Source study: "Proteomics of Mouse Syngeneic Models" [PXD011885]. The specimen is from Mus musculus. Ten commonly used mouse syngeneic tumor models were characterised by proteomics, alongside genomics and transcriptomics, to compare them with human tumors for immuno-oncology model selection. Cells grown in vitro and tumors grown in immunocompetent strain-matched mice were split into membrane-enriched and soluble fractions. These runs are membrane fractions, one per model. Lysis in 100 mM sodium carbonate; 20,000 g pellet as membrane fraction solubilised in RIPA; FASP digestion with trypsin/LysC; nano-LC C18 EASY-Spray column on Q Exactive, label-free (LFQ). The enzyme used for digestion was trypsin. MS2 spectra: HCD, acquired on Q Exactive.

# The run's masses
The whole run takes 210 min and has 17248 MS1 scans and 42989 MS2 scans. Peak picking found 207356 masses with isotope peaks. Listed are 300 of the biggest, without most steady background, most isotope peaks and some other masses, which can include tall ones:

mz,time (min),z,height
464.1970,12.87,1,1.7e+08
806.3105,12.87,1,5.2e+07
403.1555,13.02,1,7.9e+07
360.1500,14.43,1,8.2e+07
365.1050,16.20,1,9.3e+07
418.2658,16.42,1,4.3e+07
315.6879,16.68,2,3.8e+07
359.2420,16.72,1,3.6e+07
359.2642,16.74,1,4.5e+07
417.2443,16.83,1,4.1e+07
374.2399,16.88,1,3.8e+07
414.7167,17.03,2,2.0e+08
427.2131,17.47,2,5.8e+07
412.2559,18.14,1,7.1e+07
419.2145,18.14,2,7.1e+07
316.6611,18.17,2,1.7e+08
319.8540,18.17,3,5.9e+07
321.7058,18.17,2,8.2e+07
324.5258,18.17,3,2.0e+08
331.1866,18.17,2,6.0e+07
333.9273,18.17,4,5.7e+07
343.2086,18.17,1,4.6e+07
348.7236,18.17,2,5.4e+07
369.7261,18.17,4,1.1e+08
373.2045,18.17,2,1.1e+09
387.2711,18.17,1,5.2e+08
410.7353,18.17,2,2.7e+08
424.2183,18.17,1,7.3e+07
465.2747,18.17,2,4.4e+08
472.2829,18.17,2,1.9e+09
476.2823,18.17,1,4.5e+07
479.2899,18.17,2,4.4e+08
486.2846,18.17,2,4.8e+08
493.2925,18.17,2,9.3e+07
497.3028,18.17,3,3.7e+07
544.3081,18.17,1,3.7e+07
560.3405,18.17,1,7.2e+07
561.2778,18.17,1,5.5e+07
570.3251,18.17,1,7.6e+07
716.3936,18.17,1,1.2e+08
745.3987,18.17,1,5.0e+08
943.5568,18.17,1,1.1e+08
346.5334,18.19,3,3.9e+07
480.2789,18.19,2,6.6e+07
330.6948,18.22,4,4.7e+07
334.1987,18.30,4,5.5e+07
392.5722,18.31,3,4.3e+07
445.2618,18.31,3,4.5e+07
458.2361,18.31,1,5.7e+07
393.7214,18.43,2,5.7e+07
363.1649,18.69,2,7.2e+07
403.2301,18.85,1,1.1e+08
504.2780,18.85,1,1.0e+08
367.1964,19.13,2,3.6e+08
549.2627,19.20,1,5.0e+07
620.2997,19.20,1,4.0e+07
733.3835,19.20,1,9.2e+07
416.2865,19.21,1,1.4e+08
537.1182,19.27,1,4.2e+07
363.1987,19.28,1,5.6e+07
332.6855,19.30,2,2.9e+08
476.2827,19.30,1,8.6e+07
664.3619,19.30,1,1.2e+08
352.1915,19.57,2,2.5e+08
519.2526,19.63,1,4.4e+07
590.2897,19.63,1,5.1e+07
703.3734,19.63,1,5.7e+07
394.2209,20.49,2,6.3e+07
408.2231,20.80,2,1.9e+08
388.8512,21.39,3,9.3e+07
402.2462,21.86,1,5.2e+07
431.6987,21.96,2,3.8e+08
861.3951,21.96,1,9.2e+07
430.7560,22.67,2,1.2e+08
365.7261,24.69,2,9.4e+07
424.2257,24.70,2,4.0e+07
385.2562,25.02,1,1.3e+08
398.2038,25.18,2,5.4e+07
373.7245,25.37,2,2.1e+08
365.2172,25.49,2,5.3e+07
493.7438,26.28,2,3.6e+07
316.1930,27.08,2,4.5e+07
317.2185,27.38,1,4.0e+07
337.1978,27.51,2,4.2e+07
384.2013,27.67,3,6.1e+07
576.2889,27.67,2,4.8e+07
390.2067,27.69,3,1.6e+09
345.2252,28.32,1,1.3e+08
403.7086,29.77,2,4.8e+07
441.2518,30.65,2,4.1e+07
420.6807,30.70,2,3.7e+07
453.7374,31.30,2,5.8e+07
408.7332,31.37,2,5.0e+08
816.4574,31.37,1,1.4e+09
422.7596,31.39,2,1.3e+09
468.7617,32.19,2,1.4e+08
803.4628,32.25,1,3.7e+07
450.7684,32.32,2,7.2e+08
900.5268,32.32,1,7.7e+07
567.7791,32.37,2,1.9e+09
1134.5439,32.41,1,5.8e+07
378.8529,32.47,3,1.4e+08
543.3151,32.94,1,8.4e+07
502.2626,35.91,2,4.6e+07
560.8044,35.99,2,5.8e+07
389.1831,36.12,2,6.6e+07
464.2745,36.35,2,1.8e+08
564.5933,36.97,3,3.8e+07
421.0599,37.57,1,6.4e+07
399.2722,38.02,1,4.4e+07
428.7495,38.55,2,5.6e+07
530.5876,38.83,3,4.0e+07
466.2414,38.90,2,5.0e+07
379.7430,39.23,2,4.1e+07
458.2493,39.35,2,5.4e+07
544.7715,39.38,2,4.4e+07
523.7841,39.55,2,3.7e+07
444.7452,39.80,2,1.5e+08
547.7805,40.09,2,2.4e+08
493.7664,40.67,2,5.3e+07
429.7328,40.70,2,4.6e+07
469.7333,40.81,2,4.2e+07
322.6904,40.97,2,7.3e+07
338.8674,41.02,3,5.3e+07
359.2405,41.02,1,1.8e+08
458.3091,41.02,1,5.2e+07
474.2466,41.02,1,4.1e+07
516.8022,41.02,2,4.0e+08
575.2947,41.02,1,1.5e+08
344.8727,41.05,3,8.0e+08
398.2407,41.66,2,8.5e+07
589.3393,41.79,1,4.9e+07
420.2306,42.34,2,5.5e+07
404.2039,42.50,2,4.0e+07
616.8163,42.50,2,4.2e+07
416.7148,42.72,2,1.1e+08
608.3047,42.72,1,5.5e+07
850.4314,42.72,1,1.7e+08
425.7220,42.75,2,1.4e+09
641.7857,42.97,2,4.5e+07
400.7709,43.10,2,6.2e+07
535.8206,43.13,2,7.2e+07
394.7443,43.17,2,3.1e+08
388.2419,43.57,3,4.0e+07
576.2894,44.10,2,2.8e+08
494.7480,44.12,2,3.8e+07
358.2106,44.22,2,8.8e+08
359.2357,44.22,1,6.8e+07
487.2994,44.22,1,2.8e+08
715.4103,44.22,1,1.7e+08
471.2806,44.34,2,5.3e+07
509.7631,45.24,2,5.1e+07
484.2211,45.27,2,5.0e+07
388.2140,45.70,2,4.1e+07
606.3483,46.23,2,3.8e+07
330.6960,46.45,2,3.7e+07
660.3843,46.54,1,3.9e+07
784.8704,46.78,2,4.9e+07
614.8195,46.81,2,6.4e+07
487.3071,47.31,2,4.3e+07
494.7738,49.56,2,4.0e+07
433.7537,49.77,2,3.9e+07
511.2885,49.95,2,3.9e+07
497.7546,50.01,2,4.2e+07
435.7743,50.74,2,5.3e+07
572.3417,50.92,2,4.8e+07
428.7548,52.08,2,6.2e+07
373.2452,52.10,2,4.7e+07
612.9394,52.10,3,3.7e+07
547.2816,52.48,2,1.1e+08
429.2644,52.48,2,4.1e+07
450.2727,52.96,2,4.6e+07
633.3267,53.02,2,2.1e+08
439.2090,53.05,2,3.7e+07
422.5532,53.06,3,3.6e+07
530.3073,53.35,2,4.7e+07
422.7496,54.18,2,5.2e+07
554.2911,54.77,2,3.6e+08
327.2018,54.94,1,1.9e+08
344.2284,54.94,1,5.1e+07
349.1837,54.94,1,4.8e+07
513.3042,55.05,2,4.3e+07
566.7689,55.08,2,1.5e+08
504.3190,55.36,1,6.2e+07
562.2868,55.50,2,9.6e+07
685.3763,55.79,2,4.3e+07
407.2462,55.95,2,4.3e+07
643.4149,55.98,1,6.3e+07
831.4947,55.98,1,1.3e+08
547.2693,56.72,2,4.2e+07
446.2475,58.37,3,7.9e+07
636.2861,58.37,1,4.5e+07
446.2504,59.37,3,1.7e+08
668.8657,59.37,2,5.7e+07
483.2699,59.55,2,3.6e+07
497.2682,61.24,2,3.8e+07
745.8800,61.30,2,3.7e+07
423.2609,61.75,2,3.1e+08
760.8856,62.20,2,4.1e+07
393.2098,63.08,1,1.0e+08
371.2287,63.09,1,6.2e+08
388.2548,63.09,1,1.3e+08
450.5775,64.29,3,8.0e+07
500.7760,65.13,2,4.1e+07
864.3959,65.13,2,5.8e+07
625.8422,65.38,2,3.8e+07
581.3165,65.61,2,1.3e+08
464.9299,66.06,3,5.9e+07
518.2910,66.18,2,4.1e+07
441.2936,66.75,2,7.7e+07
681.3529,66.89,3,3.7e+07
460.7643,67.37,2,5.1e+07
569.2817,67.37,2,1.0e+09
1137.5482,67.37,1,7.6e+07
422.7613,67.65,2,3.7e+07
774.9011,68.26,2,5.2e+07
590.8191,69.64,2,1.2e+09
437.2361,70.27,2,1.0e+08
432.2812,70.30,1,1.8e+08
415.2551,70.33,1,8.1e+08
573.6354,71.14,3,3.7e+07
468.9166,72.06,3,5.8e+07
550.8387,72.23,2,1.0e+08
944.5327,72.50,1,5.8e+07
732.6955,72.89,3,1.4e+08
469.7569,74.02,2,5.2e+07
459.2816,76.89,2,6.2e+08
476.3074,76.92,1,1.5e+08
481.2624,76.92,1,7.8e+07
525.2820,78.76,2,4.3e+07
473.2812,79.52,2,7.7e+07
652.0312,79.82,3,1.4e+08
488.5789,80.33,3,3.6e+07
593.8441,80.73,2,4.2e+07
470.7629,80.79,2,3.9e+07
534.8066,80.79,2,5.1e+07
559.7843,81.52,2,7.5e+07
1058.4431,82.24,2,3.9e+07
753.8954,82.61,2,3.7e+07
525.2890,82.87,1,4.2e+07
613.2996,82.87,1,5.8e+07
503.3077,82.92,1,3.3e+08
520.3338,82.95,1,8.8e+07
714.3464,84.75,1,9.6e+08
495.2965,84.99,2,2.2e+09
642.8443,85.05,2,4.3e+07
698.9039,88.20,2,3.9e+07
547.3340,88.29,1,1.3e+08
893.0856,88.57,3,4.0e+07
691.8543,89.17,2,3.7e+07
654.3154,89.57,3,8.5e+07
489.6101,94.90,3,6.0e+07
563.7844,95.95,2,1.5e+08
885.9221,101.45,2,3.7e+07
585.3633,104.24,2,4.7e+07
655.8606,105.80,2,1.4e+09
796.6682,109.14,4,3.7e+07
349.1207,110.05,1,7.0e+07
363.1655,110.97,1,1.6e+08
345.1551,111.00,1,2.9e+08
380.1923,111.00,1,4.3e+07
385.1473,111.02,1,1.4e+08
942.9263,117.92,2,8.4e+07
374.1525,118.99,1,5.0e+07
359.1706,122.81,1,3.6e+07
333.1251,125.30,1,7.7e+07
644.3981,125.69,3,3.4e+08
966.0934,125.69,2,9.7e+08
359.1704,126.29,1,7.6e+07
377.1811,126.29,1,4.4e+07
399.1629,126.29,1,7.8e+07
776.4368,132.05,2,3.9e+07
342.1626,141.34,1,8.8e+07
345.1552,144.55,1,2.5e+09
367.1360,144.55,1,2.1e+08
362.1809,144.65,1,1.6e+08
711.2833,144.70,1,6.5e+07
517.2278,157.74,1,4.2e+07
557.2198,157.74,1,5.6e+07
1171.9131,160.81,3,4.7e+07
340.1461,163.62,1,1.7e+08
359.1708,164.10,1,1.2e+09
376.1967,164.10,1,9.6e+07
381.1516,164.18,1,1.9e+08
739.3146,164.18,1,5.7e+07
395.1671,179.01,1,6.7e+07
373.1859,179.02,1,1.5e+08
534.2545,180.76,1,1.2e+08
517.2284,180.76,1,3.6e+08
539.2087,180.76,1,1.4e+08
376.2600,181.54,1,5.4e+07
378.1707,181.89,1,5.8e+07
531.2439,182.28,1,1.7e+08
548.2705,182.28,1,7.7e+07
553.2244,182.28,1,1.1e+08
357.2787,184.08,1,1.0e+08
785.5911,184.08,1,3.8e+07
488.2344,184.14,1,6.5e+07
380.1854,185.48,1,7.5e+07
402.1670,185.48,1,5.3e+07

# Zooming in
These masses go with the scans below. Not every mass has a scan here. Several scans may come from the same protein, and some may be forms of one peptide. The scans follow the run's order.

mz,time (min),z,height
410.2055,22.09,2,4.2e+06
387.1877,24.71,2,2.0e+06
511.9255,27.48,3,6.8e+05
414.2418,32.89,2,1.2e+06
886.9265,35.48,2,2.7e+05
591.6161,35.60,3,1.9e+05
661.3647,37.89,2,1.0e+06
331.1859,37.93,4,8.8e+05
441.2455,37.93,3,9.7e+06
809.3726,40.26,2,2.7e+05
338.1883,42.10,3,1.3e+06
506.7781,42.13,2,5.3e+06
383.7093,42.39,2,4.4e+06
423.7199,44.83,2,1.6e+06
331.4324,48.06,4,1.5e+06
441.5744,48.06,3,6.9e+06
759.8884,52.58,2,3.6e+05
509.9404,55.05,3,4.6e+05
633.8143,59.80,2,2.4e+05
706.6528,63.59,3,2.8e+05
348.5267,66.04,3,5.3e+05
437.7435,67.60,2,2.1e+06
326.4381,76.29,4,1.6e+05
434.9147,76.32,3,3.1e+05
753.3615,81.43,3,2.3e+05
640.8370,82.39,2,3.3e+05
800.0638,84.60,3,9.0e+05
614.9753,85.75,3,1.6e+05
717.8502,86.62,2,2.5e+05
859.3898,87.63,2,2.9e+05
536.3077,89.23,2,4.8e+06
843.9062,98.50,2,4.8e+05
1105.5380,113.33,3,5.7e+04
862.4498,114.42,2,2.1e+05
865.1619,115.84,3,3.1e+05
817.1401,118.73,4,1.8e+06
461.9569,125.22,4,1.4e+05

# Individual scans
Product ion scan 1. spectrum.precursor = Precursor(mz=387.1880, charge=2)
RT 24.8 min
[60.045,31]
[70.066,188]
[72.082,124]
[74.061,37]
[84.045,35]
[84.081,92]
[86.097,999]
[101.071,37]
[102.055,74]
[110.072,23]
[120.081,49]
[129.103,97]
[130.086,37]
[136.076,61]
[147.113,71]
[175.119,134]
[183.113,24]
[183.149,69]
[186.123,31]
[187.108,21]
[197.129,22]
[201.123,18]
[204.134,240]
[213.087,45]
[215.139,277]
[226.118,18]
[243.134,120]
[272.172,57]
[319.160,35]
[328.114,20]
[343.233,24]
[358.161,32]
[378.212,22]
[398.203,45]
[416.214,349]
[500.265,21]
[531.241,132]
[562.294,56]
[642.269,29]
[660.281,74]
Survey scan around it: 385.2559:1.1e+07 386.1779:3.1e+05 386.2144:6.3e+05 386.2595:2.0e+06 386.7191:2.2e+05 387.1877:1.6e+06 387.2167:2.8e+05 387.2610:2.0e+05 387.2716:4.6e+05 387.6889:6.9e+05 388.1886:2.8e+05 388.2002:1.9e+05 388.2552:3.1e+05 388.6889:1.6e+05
Leading candidate: LEDPDGK
Match probability: 99%
Other contenders: none found
Fragment assignments: {"70.066": "imm P", "84.045": "imm E-H2O", "84.081": "imm K-NH3", "86.097": "imm L/I", "102.055": "imm E", "129.103": "y1-H2O", "130.086": "y1-NH3", "147.113": "y1", "186.123": "y2-H2O", "187.108": "y2-NH3", "204.134": "y2", "213.087": "int. DP", "215.139": "a2", "243.134": "b2", "319.160": "y3", "328.114": "int. DPD", "358.161": "b3", "398.203": "y4-H2O", "416.214": "y4", "531.241": "y5", "642.269": "y6-H2O", "660.281": "y6"}

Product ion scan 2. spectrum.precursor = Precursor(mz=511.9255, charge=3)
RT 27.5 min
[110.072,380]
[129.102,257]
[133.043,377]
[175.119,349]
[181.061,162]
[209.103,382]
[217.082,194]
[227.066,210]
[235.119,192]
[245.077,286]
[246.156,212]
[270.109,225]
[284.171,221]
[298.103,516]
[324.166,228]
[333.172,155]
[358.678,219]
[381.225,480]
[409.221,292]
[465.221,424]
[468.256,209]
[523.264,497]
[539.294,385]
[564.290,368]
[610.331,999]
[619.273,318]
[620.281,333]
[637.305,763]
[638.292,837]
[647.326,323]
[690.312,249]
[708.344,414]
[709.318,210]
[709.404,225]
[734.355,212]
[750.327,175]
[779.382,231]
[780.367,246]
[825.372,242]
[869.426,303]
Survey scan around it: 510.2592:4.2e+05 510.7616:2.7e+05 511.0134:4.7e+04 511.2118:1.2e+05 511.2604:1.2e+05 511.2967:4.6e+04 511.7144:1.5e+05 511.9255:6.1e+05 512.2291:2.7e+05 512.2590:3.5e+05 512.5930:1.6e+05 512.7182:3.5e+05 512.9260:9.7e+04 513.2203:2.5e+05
Leading candidate: AHAGQVTC(+57.02)VAASPHK
Match probability: 99%
Other contenders: none found
Fragment assignments: {"110.072": "imm H", "129.102": "y1-H2O", "133.043": "imm C(cam)", "209.103": "b2", "235.119": "int. PH", "284.171": "y2", "324.166": "b7-H2O 2+", "333.172": "b7 2+", "381.225": "y3", "465.221": "b5", "468.256": "y4", "539.294": "y5", "564.290": "b6", "610.331": "y6", "647.326": "b7-H2O", "709.404": "y7", "825.372": "b8", "869.426": "y8"}

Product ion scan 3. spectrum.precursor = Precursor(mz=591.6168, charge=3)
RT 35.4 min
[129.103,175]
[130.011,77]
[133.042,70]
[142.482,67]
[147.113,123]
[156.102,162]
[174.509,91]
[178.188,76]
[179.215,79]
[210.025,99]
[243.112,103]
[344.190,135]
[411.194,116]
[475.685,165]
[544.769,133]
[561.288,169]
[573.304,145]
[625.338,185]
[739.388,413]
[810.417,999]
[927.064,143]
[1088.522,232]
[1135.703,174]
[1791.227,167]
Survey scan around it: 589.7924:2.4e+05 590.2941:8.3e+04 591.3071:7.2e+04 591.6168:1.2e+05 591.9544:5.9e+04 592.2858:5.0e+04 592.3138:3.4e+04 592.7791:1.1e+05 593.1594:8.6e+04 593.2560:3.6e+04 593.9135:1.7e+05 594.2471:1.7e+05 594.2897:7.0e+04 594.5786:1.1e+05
Leading candidate: NQQNTVPSQSQPTTDK
Match probability: 90%
Other contenders: none found
Fragment assignments: {"129.103": "y1-H2O", "147.113": "y1", "243.112": "b2", "544.769": "y10 2+", "561.288": "y5", "1088.522": "y10"}

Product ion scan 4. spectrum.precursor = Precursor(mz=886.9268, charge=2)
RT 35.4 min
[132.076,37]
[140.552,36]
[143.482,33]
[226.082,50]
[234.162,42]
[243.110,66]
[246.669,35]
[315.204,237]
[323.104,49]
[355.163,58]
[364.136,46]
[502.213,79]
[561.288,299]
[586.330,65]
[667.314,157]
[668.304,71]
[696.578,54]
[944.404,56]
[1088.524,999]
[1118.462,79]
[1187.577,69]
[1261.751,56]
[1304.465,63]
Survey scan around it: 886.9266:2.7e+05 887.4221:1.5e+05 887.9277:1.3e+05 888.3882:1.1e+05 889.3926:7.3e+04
Same neutral mass as scan 3, in a different charge state and at about the same time. Recurring here: scan 3's b2, y5 and y10.
Leading candidate: NQQNTVPSQSQPTTDK
Match probability: 90%
Other contenders: none found
Fragment assignments: {"226.082": "b2-NH3", "243.110": "b2", "561.288": "y5", "667.314": "b6-H2O", "668.304": "b6-NH3", "1088.524": "y10", "1187.577": "y11"}

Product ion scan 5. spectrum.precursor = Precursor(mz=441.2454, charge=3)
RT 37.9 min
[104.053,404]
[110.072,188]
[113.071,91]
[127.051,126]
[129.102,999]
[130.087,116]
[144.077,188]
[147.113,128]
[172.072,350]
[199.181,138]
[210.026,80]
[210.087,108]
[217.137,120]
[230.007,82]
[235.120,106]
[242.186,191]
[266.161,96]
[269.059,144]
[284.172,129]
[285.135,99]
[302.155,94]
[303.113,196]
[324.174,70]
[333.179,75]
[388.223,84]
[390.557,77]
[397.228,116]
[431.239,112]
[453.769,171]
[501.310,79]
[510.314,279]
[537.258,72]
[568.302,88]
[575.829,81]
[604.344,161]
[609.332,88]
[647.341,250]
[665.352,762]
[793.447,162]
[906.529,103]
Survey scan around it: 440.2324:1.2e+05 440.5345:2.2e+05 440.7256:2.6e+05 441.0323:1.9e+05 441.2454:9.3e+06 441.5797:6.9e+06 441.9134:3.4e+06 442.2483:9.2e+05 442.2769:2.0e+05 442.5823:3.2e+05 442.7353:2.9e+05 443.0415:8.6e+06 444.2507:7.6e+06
Leading candidate: NGMILKPHFHK
Match probability: 99%
Other contenders: none found
Fragment assignments: {"104.053": "imm M", "110.072": "imm H", "129.102": "y1-H2O", "130.087": "y1-NH3", "144.077": "a2", "147.113": "y1", "172.072": "b2", "235.120": "int. PH", "242.186": "int. LK", "266.161": "y2-H2O", "284.172": "y2", "285.135": "int. HF", "302.155": "int. GMI", "303.113": "b3", "333.179": "y5 2+", "397.228": "y6 2+", "431.239": "y3", "453.769": "y7 2+", "510.314": "y8 2+", "568.302": "y4", "575.829": "y9 2+", "604.344": "y10 2+", "665.352": "y5", "793.447": "y6", "906.529": "y7"}

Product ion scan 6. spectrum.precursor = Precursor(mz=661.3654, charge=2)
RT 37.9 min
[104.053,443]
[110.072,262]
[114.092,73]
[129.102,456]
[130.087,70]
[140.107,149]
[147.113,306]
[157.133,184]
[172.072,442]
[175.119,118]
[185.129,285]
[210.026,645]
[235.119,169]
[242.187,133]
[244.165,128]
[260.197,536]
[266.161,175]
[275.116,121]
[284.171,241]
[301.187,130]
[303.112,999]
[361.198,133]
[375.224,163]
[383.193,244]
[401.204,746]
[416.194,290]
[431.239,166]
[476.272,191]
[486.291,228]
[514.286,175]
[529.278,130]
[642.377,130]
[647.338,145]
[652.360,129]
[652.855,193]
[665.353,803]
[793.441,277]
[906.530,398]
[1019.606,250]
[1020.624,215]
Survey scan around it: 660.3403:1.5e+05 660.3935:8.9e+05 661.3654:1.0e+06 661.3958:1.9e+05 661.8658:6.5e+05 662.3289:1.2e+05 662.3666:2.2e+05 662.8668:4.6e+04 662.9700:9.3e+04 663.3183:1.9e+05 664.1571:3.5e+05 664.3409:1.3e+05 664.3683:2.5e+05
The same neutral mass as scan 5, in a different charge state and at about the same time. Recurring here: scan 5's b2, b3, y1, y2, y3, y5, y6 and y7.
Leading candidate: NGMILKPHFHK
Match probability: 99%
Other contenders: none found
Fragment assignments: {"104.053": "imm M", "110.072": "imm H", "129.102": "y1-H2O", "130.087": "y1-NH3", "147.113": "y1", "172.072": "b2", "235.119": "int. PH", "242.187": "int. LK", "266.161": "y2-H2O", "275.116": "a3", "284.171": "y2", "303.112": "b3", "416.194": "b4", "431.239": "y3", "529.278": "b5", "652.360": "precursor-H2O 2+", "652.855": "precursor-NH3 2+", "665.353": "y5", "793.441": "y6", "906.530": "y7", "1019.606": "y8"}

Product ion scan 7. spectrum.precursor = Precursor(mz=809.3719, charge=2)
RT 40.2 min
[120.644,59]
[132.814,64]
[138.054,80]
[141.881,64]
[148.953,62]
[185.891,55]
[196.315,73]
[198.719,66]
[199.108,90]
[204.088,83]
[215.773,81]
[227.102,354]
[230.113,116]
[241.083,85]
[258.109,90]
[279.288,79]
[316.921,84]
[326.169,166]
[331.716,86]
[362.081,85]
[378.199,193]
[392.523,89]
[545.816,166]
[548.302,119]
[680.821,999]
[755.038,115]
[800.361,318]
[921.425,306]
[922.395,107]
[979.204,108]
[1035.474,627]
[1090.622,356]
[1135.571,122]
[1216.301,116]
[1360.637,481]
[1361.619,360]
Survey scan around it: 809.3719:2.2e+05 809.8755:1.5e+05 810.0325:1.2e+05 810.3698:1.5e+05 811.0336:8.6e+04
Leading candidate: QEPEVNGGSGDAVSSGK
Match probability: 90%
Other contenders: none found
Fragment assignments: {"199.108": "int. EP-CO", "227.102": "int. EP", "230.113": "a2", "241.083": "b2-NH3", "258.109": "b2", "326.169": "int. PEV", "378.199": "y4", "548.302": "y6", "680.821": "y15 2+", "800.361": "precursor-H2O 2+", "921.425": "y11", "1035.474": "y12", "1360.637": "y15"}

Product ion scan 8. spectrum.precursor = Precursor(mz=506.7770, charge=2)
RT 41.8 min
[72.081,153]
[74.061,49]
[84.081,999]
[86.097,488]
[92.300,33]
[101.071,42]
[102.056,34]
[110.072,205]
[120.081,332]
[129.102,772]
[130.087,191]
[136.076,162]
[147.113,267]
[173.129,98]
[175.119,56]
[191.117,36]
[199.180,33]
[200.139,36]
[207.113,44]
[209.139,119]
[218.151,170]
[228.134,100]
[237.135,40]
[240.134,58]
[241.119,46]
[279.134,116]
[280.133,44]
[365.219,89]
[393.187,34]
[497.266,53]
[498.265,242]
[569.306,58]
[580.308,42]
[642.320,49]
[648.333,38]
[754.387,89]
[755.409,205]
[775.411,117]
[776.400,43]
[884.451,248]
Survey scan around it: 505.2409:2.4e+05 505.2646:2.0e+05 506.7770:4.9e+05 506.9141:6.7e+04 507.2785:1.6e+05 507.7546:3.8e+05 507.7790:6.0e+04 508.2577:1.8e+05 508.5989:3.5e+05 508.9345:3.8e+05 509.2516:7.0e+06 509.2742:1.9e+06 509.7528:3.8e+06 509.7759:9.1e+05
Leading candidate: KELNYFAK
Match probability: 99%
Other contenders: none found
Fragment assignments: {"84.081": "imm K-NH3", "86.097": "imm L/I", "102.056": "imm E", "120.081": "imm F", "129.102": "y1-H2O", "130.087": "y1-NH3", "136.076": "imm Y", "147.113": "y1", "200.139": "y2-H2O", "218.151": "y2", "228.134": "int. LN", "240.134": "b2-H2O", "241.119": "b2-NH3", "365.219": "y3", "498.265": "precursor-NH3 2+", "642.320": "y5", "648.333": "b5", "755.409": "y6", "884.451": "y7"}

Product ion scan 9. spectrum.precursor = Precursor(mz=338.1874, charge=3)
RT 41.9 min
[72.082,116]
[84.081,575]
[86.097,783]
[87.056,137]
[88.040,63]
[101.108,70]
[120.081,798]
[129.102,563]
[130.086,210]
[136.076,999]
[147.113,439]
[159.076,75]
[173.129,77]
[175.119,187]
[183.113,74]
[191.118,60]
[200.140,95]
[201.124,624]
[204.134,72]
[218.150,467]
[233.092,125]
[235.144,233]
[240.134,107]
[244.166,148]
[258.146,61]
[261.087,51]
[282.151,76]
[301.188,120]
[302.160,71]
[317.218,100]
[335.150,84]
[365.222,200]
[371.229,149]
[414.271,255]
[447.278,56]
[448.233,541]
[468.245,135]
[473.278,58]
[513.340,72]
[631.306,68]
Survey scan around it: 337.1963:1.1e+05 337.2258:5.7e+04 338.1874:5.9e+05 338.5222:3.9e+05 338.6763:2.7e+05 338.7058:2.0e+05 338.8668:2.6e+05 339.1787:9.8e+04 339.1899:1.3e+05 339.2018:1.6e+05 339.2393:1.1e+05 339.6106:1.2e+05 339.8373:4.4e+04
The same neutral mass as scan 8, at another charge and at about the same time. The peaks in common include scan 8's y1, y2 and y3.
Leading candidate: KELNYFAK
Match probability: 99%
Other contenders: none found
Fragment assignments: {"84.081": "imm K-NH3", "86.097": "imm L/I", "87.056": "imm N", "101.108": "a1", "120.081": "imm F", "129.102": "y1-H2O", "130.086": "y1-NH3", "136.076": "imm Y", "147.113": "y1", "183.113": "y3 2+", "200.140": "y2-H2O", "201.124": "y2-NH3", "218.150": "y2", "240.134": "b2-H2O", "258.146": "b2", "365.222": "y3", "371.229": "b3", "468.245": "b4-NH3", "631.306": "b5-NH3"}

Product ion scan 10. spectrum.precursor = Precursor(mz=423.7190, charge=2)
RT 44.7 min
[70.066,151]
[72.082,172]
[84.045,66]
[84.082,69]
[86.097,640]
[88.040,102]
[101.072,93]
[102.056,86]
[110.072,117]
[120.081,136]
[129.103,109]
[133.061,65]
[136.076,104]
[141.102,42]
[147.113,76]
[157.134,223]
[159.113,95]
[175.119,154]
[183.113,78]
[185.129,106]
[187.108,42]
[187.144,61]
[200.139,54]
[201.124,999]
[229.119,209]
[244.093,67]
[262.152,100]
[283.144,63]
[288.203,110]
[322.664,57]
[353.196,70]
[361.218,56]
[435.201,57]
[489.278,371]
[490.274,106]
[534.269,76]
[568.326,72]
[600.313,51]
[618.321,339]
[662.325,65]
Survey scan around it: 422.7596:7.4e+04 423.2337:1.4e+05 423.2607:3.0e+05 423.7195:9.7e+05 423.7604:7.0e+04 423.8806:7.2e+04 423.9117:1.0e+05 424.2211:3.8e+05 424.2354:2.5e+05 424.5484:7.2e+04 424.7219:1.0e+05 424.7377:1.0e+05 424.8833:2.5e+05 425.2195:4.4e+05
Leading candidate: DLEGAVSR
Match probability: 99%
Other contenders: none found
Fragment assignments: {"72.082": "imm V", "84.045": "imm E-H2O", "86.097": "imm L/I", "88.040": "a1", "102.056": "imm E", "159.113": "int. VS-CO", "175.119": "y1", "187.108": "int. VS", "201.124": "a2", "229.119": "b2", "262.152": "y2", "361.218": "y3", "489.278": "y5", "600.313": "y6-H2O", "618.321": "y6"}

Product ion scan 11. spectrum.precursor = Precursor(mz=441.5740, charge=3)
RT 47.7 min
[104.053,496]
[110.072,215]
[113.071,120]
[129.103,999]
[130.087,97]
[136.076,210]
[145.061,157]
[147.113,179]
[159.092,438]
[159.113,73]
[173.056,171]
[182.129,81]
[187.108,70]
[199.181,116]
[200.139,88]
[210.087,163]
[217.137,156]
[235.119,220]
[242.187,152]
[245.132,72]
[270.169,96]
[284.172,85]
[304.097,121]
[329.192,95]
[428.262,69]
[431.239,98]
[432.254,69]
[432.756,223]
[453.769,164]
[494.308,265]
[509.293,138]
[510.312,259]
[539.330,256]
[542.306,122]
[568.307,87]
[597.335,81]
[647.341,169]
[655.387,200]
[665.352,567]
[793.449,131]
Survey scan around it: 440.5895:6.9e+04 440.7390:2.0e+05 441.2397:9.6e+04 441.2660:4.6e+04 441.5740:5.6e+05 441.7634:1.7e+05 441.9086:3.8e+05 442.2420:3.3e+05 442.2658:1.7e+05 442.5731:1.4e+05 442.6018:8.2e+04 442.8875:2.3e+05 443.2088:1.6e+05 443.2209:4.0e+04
Relative to scan 6, the neutral mass is about 0.98 Da heavier. Recurring here: that scan's y1, y2, y3, y5 and y6. Shifted by that mass: scan 6's b2 to 173.056, b3 to 304.097.
Leading candidate: N(+0.98)GMILKPHFHK
Match probability: 98%
Other contenders: none found
Fragment assignments: {"104.053": "imm M", "110.072": "imm H", "129.103": "y1-H2O", "130.087": "y1-NH3", "145.061": "a2", "147.113": "y1", "173.056": "b2", "284.172": "y2", "304.097": "b3", "431.239": "y3", "453.769": "y7 2+", "510.312": "y8 2+", "665.352": "y5", "793.449": "y6"}

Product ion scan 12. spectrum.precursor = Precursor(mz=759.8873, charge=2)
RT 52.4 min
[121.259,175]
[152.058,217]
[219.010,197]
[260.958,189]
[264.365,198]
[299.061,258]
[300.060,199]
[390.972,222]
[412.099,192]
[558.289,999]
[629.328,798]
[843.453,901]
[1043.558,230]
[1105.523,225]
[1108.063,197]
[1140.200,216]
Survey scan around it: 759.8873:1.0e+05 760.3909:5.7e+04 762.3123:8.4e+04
Leading candidate: ADTTSTVTLAPGQEK
Match probability: 90%
Other contenders: none found
Fragment assignments: {"558.289": "y5", "629.328": "y6", "843.453": "y8", "1043.558": "y10"}

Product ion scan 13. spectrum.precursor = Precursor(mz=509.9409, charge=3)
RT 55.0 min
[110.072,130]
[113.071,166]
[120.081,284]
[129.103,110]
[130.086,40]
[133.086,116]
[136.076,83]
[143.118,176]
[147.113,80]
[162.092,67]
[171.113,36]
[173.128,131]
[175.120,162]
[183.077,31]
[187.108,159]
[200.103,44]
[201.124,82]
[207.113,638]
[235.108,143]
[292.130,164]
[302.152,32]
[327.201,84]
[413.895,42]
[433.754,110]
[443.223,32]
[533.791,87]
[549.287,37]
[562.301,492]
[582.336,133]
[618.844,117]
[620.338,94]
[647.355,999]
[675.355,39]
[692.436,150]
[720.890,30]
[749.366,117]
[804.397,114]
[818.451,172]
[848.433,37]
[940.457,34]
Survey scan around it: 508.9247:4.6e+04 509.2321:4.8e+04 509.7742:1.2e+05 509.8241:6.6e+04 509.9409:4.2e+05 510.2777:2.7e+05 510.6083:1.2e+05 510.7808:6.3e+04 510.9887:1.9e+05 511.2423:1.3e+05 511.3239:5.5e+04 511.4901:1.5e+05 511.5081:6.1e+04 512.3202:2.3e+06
Leading candidate: SFGLGAEQRPPAAAR
Match probability: 99%
Other contenders: none found
Fragment assignments: {"120.081": "imm F", "143.118": "int. GL-CO", "171.113": "int. GL", "175.120": "y1", "207.113": "a2", "235.108": "b2", "292.130": "b3", "433.754": "y8 2+", "533.791": "y10 2+", "562.301": "y11 2+", "582.336": "y6", "618.844": "y12 2+", "647.355": "y13 2+", "720.890": "y14 2+"}

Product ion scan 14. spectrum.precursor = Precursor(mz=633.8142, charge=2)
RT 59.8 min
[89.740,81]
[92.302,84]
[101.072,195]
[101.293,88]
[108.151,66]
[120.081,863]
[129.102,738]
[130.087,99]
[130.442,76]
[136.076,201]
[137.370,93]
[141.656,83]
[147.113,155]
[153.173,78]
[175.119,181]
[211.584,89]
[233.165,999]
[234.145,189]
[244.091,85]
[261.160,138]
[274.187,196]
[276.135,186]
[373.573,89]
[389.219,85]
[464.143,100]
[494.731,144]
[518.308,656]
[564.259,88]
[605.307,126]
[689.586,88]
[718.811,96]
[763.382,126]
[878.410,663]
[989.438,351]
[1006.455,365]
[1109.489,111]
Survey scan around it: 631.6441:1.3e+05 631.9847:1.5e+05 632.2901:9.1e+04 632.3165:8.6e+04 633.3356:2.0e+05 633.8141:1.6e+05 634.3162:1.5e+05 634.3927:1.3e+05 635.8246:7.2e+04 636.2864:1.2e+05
Leading candidate: IFQDSAELESK
Match probability: 99%
Other contenders: none found
Fragment assignments: {"101.072": "imm Q", "120.081": "imm F", "129.102": "y1-H2O", "130.087": "y1-NH3", "147.113": "y1", "233.165": "a2", "234.145": "y2", "244.091": "int. QD", "261.160": "b2", "276.135": "int. FQ", "389.219": "b3", "494.731": "y9-H2O 2+", "605.307": "y5", "763.382": "y7", "878.410": "y8", "989.438": "y9-NH3"}

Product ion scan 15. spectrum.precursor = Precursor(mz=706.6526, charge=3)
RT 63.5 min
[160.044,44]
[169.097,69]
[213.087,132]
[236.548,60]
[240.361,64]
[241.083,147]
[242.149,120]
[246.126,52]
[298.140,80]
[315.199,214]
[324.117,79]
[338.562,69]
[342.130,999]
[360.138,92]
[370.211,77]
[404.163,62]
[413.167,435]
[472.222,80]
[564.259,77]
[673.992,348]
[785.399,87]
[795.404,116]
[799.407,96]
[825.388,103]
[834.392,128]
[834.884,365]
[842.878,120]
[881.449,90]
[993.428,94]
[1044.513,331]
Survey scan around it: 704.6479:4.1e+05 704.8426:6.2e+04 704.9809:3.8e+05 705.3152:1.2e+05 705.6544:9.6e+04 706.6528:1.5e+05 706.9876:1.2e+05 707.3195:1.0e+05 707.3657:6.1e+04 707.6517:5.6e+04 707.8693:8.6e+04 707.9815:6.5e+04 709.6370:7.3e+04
Leading candidate: no confident match

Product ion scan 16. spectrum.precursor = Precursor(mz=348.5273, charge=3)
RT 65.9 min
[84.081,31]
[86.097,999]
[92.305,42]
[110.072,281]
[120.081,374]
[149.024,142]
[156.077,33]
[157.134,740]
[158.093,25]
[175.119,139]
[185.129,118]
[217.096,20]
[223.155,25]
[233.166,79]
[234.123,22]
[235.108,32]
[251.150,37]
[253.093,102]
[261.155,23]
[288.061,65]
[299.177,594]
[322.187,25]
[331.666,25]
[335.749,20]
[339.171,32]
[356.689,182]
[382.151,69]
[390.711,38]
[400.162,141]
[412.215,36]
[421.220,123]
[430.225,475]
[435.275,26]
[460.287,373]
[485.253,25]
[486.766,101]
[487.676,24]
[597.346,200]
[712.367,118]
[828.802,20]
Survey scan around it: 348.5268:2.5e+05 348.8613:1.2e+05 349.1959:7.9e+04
Leading candidate: ALFDHLTAR
Match probability: 99%
Other contenders: none found
Fragment assignments: {"86.097": "imm L/I", "110.072": "imm H", "120.081": "imm F", "157.134": "a2", "158.093": "y1-NH3", "175.119": "y1", "185.129": "b2", "223.155": "int. HL-CO", "251.150": "int. HL", "253.093": "int. DH", "299.177": "y5 2+", "356.689": "y6 2+", "400.162": "int. FDH", "421.220": "y7-H2O 2+", "430.225": "y7 2+", "460.287": "y4", "486.766": "y8 2+", "597.346": "y5", "712.367": "y6"}

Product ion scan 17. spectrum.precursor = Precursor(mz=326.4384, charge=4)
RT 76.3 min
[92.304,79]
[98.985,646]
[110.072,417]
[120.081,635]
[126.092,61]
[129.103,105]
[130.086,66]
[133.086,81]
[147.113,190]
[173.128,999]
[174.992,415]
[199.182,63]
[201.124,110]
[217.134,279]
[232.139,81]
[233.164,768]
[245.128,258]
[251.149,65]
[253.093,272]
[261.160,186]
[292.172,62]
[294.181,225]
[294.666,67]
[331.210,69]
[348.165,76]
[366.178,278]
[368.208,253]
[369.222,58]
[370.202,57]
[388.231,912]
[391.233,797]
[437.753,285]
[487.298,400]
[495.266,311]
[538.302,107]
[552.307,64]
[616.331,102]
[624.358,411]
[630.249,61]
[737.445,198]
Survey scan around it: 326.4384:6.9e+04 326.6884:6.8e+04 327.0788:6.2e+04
Leading candidate: SLLDHLHVGVGR
Match probability: 99%
Other contenders: none found
Fragment assignments: {"110.072": "imm H", "173.128": "a2", "201.124": "b2", "232.139": "y2", "251.149": "int. HL", "253.093": "int. DH", "292.172": "y8 3+", "331.210": "y3", "366.178": "int. LDH", "368.208": "y10 3+", "369.222": "y7 2+", "388.231": "y4", "437.753": "y8 2+", "487.298": "y5", "495.266": "y9 2+", "624.358": "y6", "737.445": "y7"}

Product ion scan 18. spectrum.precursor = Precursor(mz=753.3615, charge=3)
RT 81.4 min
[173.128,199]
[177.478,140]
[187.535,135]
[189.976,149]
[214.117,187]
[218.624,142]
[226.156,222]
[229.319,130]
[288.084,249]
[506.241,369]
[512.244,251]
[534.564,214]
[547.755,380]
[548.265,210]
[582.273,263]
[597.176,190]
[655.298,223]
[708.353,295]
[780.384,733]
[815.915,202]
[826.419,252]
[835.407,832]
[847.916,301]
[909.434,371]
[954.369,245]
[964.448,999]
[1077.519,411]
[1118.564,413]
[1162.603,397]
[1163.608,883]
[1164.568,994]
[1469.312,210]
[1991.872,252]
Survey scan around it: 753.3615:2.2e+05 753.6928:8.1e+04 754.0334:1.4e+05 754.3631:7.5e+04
Leading candidate: DGDPKPAVENASLEDLTTEEK
Match probability: 90%
Other contenders: none found
Fragment assignments: {"226.156": "int. PK", "288.084": "b3", "506.241": "y4", "512.244": "b10 2+", "547.755": "b11 2+", "582.273": "b12-H2O 2+", "780.384": "b8", "835.407": "y7", "909.434": "b9", "964.448": "y8", "1077.519": "y9", "1164.568": "y10"}

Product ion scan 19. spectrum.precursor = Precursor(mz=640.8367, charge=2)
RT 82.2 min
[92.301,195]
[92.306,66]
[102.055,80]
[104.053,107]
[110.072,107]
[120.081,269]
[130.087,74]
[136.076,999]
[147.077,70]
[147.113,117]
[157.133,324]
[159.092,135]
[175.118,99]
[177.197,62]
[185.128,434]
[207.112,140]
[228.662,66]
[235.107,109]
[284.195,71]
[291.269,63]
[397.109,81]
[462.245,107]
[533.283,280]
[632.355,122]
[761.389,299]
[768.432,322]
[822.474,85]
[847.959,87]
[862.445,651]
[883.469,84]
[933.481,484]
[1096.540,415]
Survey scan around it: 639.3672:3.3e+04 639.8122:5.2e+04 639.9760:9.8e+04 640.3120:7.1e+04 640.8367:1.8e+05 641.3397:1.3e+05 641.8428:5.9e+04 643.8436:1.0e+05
Leading candidate: LAYATEVAWTR
Match probability: 99%
Other contenders: none found
Fragment assignments: {"102.055": "imm E", "136.076": "imm Y", "157.133": "a2", "159.092": "imm W", "175.118": "y1", "185.128": "b2", "207.112": "int. AY-CO", "235.107": "int. AY", "462.245": "y3", "533.283": "y4", "632.355": "y5", "761.389": "y6", "862.445": "y7", "933.481": "y8", "1096.540": "y9"}

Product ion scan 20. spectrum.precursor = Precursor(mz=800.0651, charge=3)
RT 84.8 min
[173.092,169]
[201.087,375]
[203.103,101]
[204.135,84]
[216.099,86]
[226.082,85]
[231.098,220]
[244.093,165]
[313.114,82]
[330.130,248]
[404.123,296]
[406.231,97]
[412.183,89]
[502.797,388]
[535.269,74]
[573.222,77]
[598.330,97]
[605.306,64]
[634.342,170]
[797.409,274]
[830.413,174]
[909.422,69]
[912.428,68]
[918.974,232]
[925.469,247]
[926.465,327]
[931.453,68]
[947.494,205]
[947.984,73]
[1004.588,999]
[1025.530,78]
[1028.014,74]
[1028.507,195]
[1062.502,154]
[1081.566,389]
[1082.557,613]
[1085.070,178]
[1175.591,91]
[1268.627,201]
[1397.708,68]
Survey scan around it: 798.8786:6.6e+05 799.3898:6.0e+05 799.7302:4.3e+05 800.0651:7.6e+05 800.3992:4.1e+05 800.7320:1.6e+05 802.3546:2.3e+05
Leading candidate: TELSMPIQSHVIMTPQSQSAGR
Match probability: 90%
Other contenders: none found
Fragment assignments: {"203.103": "a2", "231.098": "b2", "605.306": "y6", "830.413": "y8", "918.974": "y17 2+", "931.453": "y9", "1028.014": "y19 2+", "1062.502": "y10", "1175.591": "y11"}
Probably mixed in: AEEWGVQYVETSAK, 2+, precursor 798.88. Ions: b2 201.087, b3 330.130, y4 406.231, y6 634.342, y7 797.409, y8 925.469

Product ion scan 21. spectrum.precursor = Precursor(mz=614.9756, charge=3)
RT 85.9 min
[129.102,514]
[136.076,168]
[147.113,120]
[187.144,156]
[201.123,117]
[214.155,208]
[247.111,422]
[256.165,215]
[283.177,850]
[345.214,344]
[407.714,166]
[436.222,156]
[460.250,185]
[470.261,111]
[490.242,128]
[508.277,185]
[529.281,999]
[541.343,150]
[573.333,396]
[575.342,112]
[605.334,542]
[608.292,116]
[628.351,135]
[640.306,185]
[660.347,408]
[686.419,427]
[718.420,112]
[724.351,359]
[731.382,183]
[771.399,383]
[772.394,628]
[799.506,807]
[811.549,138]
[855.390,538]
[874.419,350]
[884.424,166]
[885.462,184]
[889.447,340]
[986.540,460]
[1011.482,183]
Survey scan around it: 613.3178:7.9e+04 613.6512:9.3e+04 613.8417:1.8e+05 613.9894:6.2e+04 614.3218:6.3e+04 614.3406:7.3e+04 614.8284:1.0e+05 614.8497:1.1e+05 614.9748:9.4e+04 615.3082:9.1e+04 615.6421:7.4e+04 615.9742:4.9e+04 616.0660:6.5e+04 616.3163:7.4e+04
Leading candidate: RAFDLGATGVMTDYPTK
Match probability: 99%
Other contenders: none found
Fragment assignments: {"129.102": "y1-H2O", "136.076": "imm Y", "147.113": "y1", "345.214": "y3", "407.714": "b8-H2O 2+", "436.222": "b9-H2O 2+", "490.242": "b4", "508.277": "y4", "660.347": "b6", "724.351": "y6", "731.382": "b7", "855.390": "y7", "889.447": "b9", "1011.482": "y9"}

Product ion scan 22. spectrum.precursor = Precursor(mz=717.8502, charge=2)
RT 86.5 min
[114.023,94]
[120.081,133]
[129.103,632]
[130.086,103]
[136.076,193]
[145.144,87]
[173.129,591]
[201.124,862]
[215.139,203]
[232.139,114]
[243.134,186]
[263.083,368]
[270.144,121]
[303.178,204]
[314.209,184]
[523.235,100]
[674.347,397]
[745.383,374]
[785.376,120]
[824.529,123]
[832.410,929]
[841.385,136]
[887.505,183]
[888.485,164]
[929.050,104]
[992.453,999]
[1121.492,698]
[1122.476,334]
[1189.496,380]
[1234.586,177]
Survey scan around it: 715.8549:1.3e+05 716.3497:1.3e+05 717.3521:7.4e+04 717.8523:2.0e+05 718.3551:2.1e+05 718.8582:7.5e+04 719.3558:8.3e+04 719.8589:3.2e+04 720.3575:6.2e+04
Leading candidate: SLLEC(+57.02)SAEEIAGR
Match probability: 99%
Other contenders: none found
Fragment assignments: {"173.129": "a2", "201.124": "b2", "215.139": "int. LE-CO", "232.139": "y2", "243.134": "int. LE", "303.178": "y3", "314.209": "b3", "674.347": "y6", "745.383": "y7", "832.410": "y8", "992.453": "y9", "1121.492": "y10", "1234.586": "y11"}

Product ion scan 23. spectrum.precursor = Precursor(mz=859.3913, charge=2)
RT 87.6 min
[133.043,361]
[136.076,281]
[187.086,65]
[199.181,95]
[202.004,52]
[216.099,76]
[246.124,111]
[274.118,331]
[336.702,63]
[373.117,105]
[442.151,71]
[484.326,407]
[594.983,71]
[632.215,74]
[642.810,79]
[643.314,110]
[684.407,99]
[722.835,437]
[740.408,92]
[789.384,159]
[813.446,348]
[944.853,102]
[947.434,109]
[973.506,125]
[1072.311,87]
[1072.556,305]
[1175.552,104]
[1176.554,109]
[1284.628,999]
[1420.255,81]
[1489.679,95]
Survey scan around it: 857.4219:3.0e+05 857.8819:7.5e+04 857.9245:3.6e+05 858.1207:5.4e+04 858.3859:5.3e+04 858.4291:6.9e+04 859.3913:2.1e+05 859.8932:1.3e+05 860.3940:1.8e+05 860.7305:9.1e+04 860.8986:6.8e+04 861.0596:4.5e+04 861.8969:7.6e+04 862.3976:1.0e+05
Leading candidate: SWC(+57.02)PDC(+57.02)VEAEPVIR
Match probability: 90%
Other contenders: none found
Fragment assignments: {"133.043": "imm C(cam)", "246.124": "a2", "274.118": "b2", "373.117": "int. C(+57.02)PD", "484.326": "y4", "642.810": "y11 2+", "643.314": "y11 2+ M+1", "684.407": "y6", "722.835": "y12 2+", "813.446": "y7", "1072.556": "y9", "1284.628": "y11"}

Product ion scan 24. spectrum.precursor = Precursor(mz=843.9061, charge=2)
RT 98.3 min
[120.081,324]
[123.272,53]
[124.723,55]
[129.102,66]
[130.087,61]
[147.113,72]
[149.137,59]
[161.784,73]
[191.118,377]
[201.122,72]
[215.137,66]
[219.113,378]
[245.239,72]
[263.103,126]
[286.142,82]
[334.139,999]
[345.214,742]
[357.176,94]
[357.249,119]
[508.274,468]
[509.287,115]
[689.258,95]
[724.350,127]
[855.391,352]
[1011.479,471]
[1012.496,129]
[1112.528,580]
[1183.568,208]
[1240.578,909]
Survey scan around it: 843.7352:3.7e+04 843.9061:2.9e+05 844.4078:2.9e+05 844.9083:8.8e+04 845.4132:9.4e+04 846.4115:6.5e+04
Relative to scan 21, the neutral mass is about 156.11 Da lighter. The peaks in common include that scan's y1, y3, y4, y6, y7 and y9. Moved by the same mass: scan 21's b4 to 334.139 (b3 here).
Leading candidate: AFDLGATGVMTDYPTK
Match probability: 99%
Other contenders: none found
Fragment assignments: {"120.081": "imm F", "129.102": "y1-H2O", "130.087": "y1-NH3", "147.113": "y1", "191.118": "a2", "219.113": "b2", "263.103": "int. FD", "286.142": "int. DLG", "334.139": "b3", "345.214": "y3", "357.176": "int. DLGA", "508.274": "y4", "724.350": "y6", "855.391": "y7", "1011.479": "y9", "1112.528": "y10", "1183.568": "y11", "1240.578": "y12"}

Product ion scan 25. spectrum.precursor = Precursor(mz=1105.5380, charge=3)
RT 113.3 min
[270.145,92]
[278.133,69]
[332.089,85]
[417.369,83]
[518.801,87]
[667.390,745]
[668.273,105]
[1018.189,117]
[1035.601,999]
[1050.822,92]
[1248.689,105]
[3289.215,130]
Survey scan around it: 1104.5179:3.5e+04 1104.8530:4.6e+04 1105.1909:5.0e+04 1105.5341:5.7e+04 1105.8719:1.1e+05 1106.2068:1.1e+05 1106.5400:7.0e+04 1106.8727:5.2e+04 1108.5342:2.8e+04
Leading candidate: LAMDFGGAGAAQQGLTDSC(+57.02)QSGGVPTAVPNLAPR
Match probability: 60%
Other contenders: none found
Fragment assignments: {"270.145": "int. PTA", "667.390": "y6", "1035.601": "y10", "1248.689": "y13"}

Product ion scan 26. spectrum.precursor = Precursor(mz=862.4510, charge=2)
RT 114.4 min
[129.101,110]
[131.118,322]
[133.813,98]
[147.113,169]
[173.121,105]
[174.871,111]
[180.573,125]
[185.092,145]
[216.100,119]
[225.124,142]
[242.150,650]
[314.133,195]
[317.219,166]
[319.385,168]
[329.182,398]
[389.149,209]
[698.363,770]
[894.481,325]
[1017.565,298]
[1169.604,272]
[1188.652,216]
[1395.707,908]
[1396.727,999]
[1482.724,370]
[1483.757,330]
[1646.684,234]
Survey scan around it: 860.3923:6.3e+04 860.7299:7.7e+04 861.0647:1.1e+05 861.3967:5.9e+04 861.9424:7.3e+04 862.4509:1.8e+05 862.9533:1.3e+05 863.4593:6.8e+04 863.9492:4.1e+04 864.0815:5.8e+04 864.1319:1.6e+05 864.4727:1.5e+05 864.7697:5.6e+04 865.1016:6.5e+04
Leading candidate: LQSPEFQSLFTEGLK
Match probability: 90%
Other contenders: none found
Fragment assignments: {"129.101": "y1-H2O", "147.113": "y1", "185.092": "int. SP", "225.124": "b2-NH3", "242.150": "b2", "314.133": "int. SPE", "317.219": "y3", "329.182": "b3", "698.363": "y12 2+", "894.481": "y8", "1169.604": "y10", "1395.707": "y12", "1482.724": "y13"}

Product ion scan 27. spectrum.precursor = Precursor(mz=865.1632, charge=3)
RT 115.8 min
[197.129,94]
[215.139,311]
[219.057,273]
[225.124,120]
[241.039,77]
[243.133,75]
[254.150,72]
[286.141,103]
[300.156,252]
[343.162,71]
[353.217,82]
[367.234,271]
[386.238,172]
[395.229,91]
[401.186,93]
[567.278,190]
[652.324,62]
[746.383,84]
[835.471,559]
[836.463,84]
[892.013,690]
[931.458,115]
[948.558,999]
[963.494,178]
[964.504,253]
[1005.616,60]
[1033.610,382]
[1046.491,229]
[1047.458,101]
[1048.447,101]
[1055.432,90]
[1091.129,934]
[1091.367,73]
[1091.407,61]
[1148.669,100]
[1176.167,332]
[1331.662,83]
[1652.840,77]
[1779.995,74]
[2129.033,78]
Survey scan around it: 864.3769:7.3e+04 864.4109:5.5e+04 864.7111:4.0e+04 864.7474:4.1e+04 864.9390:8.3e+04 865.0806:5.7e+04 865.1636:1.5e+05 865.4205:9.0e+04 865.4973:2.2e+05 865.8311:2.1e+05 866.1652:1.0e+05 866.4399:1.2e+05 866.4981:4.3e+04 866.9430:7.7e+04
Leading candidate: ELGIDGLIITNTTVSRPVGLQGALR
Match probability: 90%
Other contenders: none found
Fragment assignments: {"197.129": "int. PV", "215.139": "a2", "225.124": "b2-H2O", "243.133": "b2", "254.150": "int. PVG", "286.141": "int. GID", "300.156": "b3", "343.162": "int. GIDG", "367.234": "int. PVGL", "395.229": "b4-H2O", "567.278": "b6-H2O", "835.471": "y16 2+", "892.013": "y17 2+", "948.558": "y18 2+", "1033.610": "y20 2+", "1091.129": "y21 2+", "1176.167": "y23 2+"}

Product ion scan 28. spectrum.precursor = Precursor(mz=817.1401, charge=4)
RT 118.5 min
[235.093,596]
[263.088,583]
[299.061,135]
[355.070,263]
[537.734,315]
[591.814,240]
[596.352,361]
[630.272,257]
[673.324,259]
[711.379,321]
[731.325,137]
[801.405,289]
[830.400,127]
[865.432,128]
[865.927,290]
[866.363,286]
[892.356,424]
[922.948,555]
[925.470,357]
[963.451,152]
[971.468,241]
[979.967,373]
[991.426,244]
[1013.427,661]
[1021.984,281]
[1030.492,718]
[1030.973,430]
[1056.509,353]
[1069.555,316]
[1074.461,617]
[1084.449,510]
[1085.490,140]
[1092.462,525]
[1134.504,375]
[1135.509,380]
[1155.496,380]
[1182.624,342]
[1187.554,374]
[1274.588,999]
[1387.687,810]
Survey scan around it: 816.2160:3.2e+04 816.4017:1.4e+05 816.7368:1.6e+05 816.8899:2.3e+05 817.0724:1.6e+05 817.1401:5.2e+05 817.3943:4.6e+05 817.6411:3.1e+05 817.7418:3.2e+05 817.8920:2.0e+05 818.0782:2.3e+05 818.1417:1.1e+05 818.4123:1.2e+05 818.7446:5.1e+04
Leading candidate: no reliable match

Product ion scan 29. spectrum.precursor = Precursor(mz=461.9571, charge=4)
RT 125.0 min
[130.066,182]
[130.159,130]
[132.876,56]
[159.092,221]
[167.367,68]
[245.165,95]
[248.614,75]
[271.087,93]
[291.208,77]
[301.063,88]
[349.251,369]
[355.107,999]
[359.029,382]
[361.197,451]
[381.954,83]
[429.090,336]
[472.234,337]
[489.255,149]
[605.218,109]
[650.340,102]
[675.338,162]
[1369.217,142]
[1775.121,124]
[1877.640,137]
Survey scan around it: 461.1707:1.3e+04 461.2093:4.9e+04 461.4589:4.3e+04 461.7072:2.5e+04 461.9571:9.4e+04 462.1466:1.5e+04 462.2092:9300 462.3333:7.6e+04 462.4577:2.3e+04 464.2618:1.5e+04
Leading candidate: no reliable match

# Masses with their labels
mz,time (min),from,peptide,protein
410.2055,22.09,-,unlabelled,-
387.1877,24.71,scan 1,LEDPDGK,Tmed7
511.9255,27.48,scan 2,AHAGQVTC(+57.02)VAASPHK,Wdr77
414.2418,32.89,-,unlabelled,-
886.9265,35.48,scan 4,NQQNTVPSQSQPTTDK,Ankle2
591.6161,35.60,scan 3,NQQNTVPSQSQPTTDK,Ankle2
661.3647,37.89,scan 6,NGMILKPHFHK,Rpl13
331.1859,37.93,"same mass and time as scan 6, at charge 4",NGMILKPHFHK,Rpl13
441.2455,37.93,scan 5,NGMILKPHFHK,Rpl13
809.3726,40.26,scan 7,QEPEVNGGSGDAVSSGK,Nasp
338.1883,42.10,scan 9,KELNYFAK,Pgk1
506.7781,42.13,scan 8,KELNYFAK,Pgk1
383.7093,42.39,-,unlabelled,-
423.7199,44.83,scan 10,DLEGAVSR,Pnn
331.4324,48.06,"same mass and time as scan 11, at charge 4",N(+0.98)GMILKPHFHK,Rpl13
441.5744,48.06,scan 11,N(+0.98)GMILKPHFHK,Rpl13
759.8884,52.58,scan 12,ADTTSTVTLAPGQEK,Ehmt1
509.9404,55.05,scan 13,SFGLGAEQRPPAAAR,Adnp
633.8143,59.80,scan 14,IFQDSAELESK,Rrm2
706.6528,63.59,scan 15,unlabelled,-
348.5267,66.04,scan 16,ALFDHLTAR,Gdpd1
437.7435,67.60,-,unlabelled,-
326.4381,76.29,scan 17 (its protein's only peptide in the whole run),SLLDHLHVGVGR,Slc39a14 (rests on one peptide)
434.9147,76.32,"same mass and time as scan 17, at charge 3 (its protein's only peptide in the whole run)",SLLDHLHVGVGR,Slc39a14 (rests on one peptide)
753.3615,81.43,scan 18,DGDPKPAVENASLEDLTTEEK,Rif1
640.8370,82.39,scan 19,LAYATEVAWTR,Myadm
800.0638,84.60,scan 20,TELSMPIQSHVIMTPQSQSAGR,Atf7
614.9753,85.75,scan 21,RAFDLGATGVMTDYPTK,Gdpd1
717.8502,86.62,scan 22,SLLEC(+57.02)SAEEIAGR,Ubr2
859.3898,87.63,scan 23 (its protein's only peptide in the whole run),SWC(+57.02)PDC(+57.02)VEAEPVIR,Txndc17 (rests on one peptide)
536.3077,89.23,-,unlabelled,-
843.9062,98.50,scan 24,AFDLGATGVMTDYPTK,Gdpd1
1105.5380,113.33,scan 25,LAMDFGGAGAAQQGLTDSC(+57.02)QSGGVPTAVPNLAPR (uncertain),"Pabpc4, if the peptide is right"
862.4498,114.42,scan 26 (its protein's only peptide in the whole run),LQSPEFQSLFTEGLK,Trnt1 (rests on one peptide)
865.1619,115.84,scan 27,ELGIDGLIITNTTVSRPVGLQGALR,Dhodh
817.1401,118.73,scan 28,unlabelled,-
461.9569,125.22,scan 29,unlabelled,-

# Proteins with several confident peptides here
- Scans 16, 21 and 24: 3 peptides of Lysophospholipase D GDPD1 (Gdpd1, Q9CRY7). These scans cover residues 263-271 and 288-304 of its 314 residues.